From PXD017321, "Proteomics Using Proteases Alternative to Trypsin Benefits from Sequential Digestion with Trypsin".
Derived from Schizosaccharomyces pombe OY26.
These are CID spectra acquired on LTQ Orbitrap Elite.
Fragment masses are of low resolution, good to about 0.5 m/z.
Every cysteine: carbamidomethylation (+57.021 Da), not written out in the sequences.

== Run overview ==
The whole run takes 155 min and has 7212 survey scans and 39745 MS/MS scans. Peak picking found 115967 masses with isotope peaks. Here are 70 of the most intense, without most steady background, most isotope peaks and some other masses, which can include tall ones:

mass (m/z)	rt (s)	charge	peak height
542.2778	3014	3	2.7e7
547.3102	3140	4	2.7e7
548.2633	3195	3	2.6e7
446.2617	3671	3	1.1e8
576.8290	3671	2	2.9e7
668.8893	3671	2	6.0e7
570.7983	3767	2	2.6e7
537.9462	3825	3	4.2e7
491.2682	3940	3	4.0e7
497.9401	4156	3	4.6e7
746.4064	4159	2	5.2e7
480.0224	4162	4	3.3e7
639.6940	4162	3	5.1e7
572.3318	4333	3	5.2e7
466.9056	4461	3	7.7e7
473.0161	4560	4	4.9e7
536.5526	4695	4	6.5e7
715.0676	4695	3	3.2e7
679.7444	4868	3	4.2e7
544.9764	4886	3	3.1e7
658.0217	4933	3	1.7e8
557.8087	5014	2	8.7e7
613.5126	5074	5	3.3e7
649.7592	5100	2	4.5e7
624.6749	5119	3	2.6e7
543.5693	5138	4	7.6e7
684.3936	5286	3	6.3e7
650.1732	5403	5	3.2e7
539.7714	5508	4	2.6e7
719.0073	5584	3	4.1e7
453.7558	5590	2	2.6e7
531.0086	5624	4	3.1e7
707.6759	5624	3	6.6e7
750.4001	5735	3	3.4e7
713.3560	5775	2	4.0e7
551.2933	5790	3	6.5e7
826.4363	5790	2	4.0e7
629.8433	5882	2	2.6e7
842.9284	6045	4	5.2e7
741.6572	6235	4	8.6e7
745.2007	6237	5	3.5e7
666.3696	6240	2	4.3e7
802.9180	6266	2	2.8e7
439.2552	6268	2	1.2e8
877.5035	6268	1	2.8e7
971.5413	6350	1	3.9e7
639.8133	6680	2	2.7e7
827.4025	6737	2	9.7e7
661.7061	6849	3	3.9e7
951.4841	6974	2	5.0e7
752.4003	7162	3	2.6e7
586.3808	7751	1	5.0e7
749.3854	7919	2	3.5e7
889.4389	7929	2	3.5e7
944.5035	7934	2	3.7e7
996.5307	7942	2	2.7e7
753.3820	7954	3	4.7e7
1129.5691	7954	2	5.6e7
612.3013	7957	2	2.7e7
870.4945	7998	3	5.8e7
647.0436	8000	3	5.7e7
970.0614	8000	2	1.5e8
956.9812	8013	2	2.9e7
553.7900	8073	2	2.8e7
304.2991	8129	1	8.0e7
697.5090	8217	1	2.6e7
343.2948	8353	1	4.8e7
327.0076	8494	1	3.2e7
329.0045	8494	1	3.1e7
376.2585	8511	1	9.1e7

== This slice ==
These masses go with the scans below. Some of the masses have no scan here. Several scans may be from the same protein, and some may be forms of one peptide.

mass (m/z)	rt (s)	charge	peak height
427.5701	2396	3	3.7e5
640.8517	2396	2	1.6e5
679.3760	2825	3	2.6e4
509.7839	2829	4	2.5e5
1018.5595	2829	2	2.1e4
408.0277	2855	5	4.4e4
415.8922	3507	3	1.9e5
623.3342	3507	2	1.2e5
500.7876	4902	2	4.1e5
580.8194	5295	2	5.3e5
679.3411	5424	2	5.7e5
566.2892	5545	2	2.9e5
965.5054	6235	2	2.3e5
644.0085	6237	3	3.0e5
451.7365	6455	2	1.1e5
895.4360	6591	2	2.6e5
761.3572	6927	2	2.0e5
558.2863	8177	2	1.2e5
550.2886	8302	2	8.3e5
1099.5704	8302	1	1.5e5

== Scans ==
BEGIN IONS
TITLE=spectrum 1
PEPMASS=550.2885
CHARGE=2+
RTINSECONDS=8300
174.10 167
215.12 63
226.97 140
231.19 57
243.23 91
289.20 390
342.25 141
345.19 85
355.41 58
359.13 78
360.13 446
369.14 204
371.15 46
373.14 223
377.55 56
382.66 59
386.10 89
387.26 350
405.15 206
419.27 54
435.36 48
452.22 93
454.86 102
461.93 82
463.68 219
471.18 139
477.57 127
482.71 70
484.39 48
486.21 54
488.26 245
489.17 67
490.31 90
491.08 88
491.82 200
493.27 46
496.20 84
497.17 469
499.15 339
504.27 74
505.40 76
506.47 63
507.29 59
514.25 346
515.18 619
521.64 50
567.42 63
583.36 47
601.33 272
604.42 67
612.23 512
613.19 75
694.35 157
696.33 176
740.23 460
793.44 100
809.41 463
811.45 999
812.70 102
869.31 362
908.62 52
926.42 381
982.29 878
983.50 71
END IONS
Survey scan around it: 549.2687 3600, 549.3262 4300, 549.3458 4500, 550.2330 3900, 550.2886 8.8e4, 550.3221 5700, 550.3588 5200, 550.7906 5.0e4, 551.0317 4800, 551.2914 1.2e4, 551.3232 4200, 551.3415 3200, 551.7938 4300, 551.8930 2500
ID: [Acetyl]-MDPILQELV
Certainty: 0.99
From: Probable phosphoribomutase (SPCC1840.05c, O74478)
Peaks accounted for: 174.10: b1+; 231.19: y2+; 289.20: b2+; 360.13: y3+; 386.10: b3+; 471.18: y4-NH3+ or a4+; 488.26: y4+; 489.17: y4+ M+1; 499.15: b4+; 583.36: y5-H2O+; 601.33: y5+; 612.23: b5+; 613.19: b5+ M+1; 696.33: y6-H2O+; 740.23: b6+; 793.44: y7-H2O+; 811.45: y7+; 869.31: b7+; 926.42: y8+; 982.29: b8+

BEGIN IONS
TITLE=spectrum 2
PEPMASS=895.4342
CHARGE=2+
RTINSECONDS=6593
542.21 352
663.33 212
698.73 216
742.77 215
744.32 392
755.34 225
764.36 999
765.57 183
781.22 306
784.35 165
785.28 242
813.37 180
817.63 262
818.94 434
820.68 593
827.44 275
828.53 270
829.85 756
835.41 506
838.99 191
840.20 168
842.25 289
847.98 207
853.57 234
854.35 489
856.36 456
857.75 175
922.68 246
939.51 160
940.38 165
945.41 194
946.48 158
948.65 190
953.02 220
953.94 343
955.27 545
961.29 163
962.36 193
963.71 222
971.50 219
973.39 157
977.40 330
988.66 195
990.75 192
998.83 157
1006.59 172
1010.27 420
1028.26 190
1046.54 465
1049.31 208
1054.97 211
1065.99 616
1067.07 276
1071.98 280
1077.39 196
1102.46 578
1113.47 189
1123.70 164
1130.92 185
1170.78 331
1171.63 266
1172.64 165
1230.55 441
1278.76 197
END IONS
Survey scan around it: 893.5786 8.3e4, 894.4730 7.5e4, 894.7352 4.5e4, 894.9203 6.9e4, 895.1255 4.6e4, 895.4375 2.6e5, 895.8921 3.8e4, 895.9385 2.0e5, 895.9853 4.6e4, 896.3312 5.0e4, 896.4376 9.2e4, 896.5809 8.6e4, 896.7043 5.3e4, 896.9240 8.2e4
ID: DFPTVKFPNPEEEGAL
Certainty: 0.90
From: Probable phosphoribomutase (SPCC1840.05c, O74478)
Peaks accounted for: 542.21: b5-H2O+; 744.32: y7+; 764.36: y14++; 829.85: b15++; 835.41: b7+; 955.27: y9+; 1046.54: b9+; 1102.46: y10+; 1230.55: y11+

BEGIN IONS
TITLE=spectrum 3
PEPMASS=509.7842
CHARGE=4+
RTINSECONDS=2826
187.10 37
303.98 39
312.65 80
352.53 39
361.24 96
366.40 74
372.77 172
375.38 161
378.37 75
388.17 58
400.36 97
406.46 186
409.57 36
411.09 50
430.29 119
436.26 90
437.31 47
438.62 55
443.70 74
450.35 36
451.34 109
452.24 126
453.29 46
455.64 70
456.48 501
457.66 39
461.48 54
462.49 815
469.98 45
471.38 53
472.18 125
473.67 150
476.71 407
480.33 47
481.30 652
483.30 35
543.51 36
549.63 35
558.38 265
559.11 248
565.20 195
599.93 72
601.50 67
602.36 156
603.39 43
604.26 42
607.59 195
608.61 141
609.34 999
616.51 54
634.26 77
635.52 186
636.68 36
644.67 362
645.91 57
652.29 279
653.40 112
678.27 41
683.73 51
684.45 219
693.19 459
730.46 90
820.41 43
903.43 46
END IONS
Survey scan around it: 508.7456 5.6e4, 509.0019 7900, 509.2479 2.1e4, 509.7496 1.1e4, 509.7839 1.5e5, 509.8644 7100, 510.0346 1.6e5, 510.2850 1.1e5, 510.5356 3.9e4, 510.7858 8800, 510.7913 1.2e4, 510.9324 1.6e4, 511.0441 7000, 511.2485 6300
ID: DTKSGYPATLGSKKITNVR
Certainty: 0.99
From: Probable phosphoribomutase (SPCC1840.05c, O74478)
Peaks accounted for: 372.77: y10+++; 375.38: b7++; 388.17: y3+; 406.46: y11+++; 436.26: b13+++; 452.24: b9-H2O++; 462.49: y13+++; 472.18: b5-NH3+ or y4-NH3+; 558.38: y10++; 602.36: y5+; 603.39: y5+ M+1; 607.59: y17+++; 609.34: y11++; 634.26: b6-H2O+; 644.67: y12++; 652.29: b6+; 653.40: b6+ M+1; 693.19: y13++; 730.46: y6+; 820.41: b8+; 903.43: b9-H2O+

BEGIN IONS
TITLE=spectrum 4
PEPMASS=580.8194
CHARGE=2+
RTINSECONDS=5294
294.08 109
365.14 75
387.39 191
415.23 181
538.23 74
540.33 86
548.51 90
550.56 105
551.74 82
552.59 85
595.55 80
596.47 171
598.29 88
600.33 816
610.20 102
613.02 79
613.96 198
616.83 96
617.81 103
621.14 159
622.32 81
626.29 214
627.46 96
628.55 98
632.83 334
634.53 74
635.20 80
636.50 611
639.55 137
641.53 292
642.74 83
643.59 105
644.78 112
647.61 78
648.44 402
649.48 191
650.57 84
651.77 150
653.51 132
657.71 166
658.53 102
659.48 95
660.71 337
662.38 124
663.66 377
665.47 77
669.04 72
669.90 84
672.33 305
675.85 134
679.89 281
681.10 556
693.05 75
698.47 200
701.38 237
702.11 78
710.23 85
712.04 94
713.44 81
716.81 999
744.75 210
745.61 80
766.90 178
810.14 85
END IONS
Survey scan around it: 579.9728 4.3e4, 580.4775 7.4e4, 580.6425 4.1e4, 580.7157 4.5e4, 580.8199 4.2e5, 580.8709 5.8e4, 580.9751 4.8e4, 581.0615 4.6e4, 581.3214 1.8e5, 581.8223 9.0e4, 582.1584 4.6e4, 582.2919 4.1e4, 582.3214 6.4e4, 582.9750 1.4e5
ID: [Acetyl]-SKAATVPVAFQ
Certainty: 0.40
From: T-complex protein 1 subunit delta (cct4, P50999), if the peptide is right
Peaks accounted for: 294.08: y2+; 365.14: y3+; 600.33: b6+; 660.71: y6+

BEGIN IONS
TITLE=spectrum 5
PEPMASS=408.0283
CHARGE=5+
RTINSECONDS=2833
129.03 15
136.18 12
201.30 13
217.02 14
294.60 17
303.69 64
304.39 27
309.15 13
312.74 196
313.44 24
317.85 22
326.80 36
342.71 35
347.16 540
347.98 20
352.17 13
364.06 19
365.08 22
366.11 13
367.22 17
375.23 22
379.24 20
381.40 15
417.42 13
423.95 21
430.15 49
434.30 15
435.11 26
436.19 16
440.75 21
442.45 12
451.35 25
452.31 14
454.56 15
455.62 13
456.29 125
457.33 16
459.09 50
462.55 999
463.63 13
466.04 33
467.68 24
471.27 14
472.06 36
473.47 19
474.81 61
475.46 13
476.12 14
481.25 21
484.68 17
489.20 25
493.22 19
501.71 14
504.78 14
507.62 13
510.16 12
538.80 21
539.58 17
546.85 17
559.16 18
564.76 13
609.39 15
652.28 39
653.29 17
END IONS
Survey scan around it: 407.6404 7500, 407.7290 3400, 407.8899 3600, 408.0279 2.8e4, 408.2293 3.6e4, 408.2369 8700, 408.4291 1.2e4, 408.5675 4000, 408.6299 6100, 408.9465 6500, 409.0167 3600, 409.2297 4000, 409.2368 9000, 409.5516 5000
Same neutral mass as scan 3, in a different charge state and at about the same time. The peaks in common include that scan's b6+, b7++ and y13+++.
ID: DTKSGYPATLGSKKITNVR
Certainty: 0.99
From: Probable phosphoribomutase (SPCC1840.05c, O74478)
Peaks accounted for: 375.23: b7++; 456.29: y13-H2O+++; 462.55: y13+++; 652.28: b6+; 653.29: b6+ M+1

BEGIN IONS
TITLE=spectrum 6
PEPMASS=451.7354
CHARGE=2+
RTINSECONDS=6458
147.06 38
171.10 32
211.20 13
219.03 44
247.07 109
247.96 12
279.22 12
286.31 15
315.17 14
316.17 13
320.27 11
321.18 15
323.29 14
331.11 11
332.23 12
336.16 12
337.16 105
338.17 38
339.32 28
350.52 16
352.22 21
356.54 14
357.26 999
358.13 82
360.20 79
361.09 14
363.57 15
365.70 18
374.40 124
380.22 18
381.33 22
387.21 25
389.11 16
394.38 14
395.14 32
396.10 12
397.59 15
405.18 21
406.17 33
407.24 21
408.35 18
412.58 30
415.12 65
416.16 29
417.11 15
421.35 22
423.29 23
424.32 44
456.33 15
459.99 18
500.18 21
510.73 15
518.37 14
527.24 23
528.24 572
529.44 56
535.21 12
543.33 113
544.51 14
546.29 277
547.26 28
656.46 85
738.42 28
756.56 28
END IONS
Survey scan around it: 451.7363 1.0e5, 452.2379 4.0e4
ID: DMISVPLQ
Certainty: 0.99
From: Probable phosphoribomutase (SPCC1840.05c, O74478)
Peaks accounted for: 147.06: y1+; 219.03: a2+; 247.07: b2+; 357.26: y3+; 358.13: y3+ M+1; 360.20: b3+; 361.09: b3+ M+1; 528.24: b5-H2O+; 543.33: y5+; 544.51: y5+ M+1; 546.29: b5+; 547.26: b5+ M+1; 656.46: y6+; 738.42: b7-H2O+; 756.56: b7+

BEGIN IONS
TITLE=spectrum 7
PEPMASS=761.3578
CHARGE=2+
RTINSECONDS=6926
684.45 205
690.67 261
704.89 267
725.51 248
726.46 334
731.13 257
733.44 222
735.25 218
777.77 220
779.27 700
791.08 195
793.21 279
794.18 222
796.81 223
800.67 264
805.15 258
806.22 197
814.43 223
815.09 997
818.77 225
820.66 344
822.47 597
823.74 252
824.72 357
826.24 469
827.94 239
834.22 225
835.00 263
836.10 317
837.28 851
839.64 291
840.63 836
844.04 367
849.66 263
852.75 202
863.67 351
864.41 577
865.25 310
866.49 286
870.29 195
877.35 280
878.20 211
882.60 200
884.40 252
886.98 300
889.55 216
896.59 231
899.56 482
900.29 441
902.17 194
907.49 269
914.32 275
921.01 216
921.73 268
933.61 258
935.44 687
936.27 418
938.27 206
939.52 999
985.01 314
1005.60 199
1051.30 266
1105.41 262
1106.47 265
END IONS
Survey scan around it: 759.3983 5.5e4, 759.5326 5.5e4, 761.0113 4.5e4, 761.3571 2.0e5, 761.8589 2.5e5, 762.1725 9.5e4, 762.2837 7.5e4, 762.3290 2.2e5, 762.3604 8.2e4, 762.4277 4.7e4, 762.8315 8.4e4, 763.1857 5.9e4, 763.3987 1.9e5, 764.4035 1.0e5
ID: DANGISYVLATDPDA
Certainty: 0.45
From: Probable phosphoribomutase (SPCC1840.05c, O74478), if the peptide is right
Peaks accounted for: 933.61: b9+; 1051.30: y10+; 1105.41: b11+

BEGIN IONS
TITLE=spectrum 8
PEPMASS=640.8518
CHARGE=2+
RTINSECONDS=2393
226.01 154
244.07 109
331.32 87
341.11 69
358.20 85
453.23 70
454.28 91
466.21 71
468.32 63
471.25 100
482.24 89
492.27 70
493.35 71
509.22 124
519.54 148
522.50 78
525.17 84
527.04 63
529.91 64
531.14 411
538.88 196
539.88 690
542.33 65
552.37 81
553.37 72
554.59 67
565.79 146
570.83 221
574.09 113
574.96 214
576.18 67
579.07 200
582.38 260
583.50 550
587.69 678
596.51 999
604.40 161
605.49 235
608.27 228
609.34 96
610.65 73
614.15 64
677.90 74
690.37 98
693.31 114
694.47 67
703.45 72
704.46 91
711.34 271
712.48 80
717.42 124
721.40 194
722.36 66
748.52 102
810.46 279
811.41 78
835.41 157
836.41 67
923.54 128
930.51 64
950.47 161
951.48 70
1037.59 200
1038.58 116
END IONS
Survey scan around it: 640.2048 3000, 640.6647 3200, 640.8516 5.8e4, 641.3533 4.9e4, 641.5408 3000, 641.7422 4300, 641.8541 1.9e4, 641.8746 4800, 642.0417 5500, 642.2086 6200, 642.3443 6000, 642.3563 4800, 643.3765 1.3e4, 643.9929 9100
ID: DKNLVENHKLA
Certainty: 0.99
From: Probable phosphoribomutase (SPCC1840.05c, O74478)
Peaks accounted for: 244.07: b2+; 331.32: y3+; 341.11: b3-NH3+; 358.20: b3+; 453.23: b4-H2O+; 454.28: b4-NH3+; 468.32: y4+; 471.25: b4+; 519.54: y9++; 539.88: b9++; 542.33: a5+; 552.37: b5-H2O+; 582.38: y5+; 583.50: y10++; 596.51: b10++; 711.34: y6+; 712.48: y6+ M+1; 810.46: y7+; 811.41: y7+ M+1; 923.54: y8+; 950.47: b8+; 951.48: b8+ M+1; 1037.59: y9+; 1038.58: y9+ M+1

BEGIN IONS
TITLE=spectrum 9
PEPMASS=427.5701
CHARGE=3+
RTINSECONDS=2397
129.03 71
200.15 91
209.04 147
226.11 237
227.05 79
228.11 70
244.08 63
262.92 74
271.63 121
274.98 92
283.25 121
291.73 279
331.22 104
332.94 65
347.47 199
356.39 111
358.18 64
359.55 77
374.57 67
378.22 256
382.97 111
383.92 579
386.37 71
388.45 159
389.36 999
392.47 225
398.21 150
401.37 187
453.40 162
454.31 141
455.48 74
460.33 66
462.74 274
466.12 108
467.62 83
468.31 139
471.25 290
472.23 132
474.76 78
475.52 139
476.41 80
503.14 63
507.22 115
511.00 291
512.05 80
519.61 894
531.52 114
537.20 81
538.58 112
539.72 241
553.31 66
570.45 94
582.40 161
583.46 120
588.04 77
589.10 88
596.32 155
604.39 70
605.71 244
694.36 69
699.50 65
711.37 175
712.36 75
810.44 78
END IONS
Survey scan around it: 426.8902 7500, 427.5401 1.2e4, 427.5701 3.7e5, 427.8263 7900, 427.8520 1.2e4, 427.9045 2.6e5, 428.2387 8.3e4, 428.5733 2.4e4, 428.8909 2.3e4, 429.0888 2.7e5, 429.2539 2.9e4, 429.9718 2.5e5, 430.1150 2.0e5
Same neutral mass as scan 8, at another charge and at about the same time. The peaks in common include scan 8's b9++, b10++, y3+, y4+, y5+, y6+, y7+ and y9++.
ID: DKNLVENHKLA
Certainty: 0.99
From: Probable phosphoribomutase (SPCC1840.05c, O74478)
Peaks accounted for: 226.11: b2-H2O+; 244.08: b2+; 291.73: y5++; 331.22: y3+; 356.39: y6++; 358.18: b3+; 389.36: y10+++; 398.21: b7-H2O++ or b10+++; 453.40: y8-H2O++ or b4-H2O+; 462.74: y8++; 468.31: y4+; 471.25: b4+; 519.61: y9++; 539.72: b9++; 553.31: b5-NH3+; 570.45: b5+; 582.40: y5+; 596.32: b10++; 694.36: y6-NH3+; 699.50: b6+; 711.37: y6+; 712.36: y6+ M+1; 810.44: y7+

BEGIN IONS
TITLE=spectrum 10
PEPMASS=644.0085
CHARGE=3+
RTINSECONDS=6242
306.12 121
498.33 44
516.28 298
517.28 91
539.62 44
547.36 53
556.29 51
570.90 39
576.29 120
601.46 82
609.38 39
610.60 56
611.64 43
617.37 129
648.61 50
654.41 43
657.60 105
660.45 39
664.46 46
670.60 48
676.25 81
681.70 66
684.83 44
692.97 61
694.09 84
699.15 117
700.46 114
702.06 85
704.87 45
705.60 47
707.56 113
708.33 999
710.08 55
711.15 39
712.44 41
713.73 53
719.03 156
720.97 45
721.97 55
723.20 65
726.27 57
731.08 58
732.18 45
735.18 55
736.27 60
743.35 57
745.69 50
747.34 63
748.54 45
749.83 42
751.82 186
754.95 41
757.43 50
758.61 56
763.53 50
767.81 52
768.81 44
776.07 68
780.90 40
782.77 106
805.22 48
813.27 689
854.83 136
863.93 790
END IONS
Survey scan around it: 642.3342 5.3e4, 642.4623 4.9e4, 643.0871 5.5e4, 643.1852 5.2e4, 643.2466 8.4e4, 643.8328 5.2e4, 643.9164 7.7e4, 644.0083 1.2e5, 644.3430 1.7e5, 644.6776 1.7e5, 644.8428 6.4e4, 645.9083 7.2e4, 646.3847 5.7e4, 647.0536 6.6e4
ID: DKGIAACIEKNLTPITW
Certainty: 0.90
From: Probable phosphoribomutase (SPCC1840.05c, O74478)
Peaks accounted for: 306.12: y2+; 516.28: y4+; 517.28: y4+ M+1; 556.29: b6+; 576.29: b16+++; 617.37: y5+; 657.60: b12++; 699.15: b13-H2O++ or b7-NH3+; 708.33: b13++; 813.27: b15++; 863.93: b16++

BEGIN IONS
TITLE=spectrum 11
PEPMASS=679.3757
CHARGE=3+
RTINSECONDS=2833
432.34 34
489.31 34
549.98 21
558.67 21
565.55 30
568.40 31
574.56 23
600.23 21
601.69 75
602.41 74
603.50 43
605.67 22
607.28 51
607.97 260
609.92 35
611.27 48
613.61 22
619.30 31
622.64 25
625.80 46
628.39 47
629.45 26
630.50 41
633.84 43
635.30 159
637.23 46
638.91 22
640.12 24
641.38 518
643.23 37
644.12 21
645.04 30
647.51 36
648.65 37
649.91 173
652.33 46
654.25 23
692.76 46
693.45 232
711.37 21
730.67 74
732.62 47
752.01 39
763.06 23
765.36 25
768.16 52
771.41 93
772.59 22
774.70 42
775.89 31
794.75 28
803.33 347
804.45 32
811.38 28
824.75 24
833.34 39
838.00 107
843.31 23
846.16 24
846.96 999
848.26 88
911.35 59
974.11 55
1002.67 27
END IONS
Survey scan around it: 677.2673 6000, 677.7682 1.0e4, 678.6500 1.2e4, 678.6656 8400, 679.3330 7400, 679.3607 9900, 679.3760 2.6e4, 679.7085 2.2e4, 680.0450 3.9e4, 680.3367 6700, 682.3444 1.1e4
ID: DTKSGYPATLGSKKITNVR
Certainty: 0.99
From: Probable phosphoribomutase (SPCC1840.05c, O74478)
Peaks accounted for: 432.34: b4+; 602.41: y5+; 641.38: y18+++; 652.33: b6+; 803.33: y15++; 846.96: y16++; 1002.67: y9+

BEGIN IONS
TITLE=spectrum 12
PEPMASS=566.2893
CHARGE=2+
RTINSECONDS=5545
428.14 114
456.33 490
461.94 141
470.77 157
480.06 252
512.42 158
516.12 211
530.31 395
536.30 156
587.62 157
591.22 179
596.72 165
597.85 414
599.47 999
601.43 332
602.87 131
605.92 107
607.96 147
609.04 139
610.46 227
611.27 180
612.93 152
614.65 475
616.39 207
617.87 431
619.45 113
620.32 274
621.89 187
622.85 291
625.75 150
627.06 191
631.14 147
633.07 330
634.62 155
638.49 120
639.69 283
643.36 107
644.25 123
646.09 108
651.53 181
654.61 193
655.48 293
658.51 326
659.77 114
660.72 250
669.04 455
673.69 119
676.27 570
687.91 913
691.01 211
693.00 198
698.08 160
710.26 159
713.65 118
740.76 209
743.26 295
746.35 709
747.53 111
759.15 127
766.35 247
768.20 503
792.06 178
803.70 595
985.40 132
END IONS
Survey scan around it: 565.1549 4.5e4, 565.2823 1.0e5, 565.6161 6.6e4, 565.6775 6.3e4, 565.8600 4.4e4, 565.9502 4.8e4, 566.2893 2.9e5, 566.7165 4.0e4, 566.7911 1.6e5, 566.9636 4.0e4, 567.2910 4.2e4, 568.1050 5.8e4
ID: unidentified

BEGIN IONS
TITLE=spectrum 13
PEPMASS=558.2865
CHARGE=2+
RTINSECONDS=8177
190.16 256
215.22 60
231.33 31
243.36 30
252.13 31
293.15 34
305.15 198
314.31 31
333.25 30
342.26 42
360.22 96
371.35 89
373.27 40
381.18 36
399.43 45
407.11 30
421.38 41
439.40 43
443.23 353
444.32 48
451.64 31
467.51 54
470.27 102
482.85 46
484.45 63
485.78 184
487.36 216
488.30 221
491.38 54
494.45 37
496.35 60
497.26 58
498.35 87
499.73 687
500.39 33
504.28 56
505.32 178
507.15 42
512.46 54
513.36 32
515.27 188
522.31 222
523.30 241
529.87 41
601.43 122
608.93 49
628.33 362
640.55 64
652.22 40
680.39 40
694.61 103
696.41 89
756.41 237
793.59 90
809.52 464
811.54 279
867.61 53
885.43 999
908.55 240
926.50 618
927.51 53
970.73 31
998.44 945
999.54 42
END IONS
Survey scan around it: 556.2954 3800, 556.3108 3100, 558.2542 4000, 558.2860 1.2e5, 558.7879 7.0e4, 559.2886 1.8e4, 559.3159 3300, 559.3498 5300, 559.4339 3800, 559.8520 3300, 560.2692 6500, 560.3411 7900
Compared with scan 1, the neutral mass is about 16.00 Da heavier. Shared peaks include that scan's y2+, y3+, y4+, y5+, y7+ and y8+. Moved by the same mass: scan 1's b1+ to 190.16, b2+ to 305.15, b4+ to 515.27, b5+ to 628.33, b6+ to 756.41.
ID: [Acetyl]-M[Oxidation]DPILQELV
Certainty: 0.99
From: Probable phosphoribomutase (SPCC1840.05c, O74478)
Peaks accounted for: 190.16: b1+; 231.33: y2+; 305.15: b2+; 342.26: y3-H2O+; 360.22: y3+; 470.27: y4-H2O+; 488.30: y4+; 515.27: b4+; 601.43: y5+; 628.33: b5+; 696.41: y6-H2O+; 756.41: b6+; 793.59: y7-H2O+; 811.54: y7+; 885.43: b7+; 908.55: y8-H2O+; 926.50: y8+; 927.51: y8+ M+1; 998.44: b8+; 999.54: b8+ M+1

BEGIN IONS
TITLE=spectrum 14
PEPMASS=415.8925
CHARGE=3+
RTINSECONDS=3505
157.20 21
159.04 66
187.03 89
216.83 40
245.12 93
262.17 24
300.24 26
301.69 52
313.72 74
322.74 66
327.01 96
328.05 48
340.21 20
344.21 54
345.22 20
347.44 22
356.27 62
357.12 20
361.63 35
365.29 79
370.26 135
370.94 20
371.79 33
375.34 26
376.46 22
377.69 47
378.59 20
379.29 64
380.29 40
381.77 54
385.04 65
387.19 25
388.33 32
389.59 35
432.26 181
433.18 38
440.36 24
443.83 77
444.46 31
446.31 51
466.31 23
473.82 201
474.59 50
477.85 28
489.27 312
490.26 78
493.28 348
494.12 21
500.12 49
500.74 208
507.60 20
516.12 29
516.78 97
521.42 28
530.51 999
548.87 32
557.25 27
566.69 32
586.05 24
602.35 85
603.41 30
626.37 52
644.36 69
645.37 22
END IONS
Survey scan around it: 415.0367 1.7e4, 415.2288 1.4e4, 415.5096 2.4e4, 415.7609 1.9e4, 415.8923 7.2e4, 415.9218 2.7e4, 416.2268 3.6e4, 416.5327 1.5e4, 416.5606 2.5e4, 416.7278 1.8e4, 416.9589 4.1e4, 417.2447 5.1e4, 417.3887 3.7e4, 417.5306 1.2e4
ID: DAIRTSLGPKGM
Certainty: 0.99
From: T-complex protein 1 subunit delta (cct4, P50999)
Peaks accounted for: 187.03: b2+; 245.12: y5++; 300.24: b3+; 370.26: b7-H2O++; 432.26: y4+; 433.18: y4+ M+1; 473.82: y9++; 489.27: y5+; 490.26: y5+ M+1; 530.51: y10++; 602.35: y6+; 603.41: y6+ M+1; 644.36: b6+; 645.37: b6+ M+1

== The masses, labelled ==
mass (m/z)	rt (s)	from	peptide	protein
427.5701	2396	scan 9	DKNLVENHKLA	SPCC1840.05c
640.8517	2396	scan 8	DKNLVENHKLA	SPCC1840.05c
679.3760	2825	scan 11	DTKSGYPATLGSKKITNVR	SPCC1840.05c
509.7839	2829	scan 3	DTKSGYPATLGSKKITNVR	SPCC1840.05c
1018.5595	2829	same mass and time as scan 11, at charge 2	DTKSGYPATLGSKKITNVR	SPCC1840.05c
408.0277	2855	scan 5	DTKSGYPATLGSKKITNVR	SPCC1840.05c
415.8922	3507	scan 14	DAIRTSLGPKGM	cct4
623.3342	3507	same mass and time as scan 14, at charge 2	DAIRTSLGPKGM	cct4
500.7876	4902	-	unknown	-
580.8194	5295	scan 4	[Acetyl]-SKAATVPVAFQ (only a guess)	cct4, if the peptide is right
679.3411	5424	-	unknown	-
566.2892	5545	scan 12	unknown	-
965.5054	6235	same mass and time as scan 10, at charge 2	DKGIAACIEKNLTPITW	SPCC1840.05c
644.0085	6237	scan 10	DKGIAACIEKNLTPITW	SPCC1840.05c
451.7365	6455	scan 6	DMISVPLQ	SPCC1840.05c
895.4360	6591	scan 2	DFPTVKFPNPEEEGAL	SPCC1840.05c
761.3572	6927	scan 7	DANGISYVLATDPDA (only a guess)	SPCC1840.05c, if the peptide is right
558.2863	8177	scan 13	[Acetyl]-M[Oxidation]DPILQELV	SPCC1840.05c
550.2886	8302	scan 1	[Acetyl]-MDPILQELV	SPCC1840.05c
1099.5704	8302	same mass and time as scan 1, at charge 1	[Acetyl]-MDPILQELV	SPCC1840.05c

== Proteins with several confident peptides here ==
- Scans 1, 2, 3, 5, 6, 8, 9, 10, 11 and 13: 6 peptides of Probable phosphoribomutase (SPCC1840.05c, O74478). These scans cover residues 1-9, 173-200, 259-266, 272-287 and 481-499 of its 587 residues. Scan 7 may belong here too.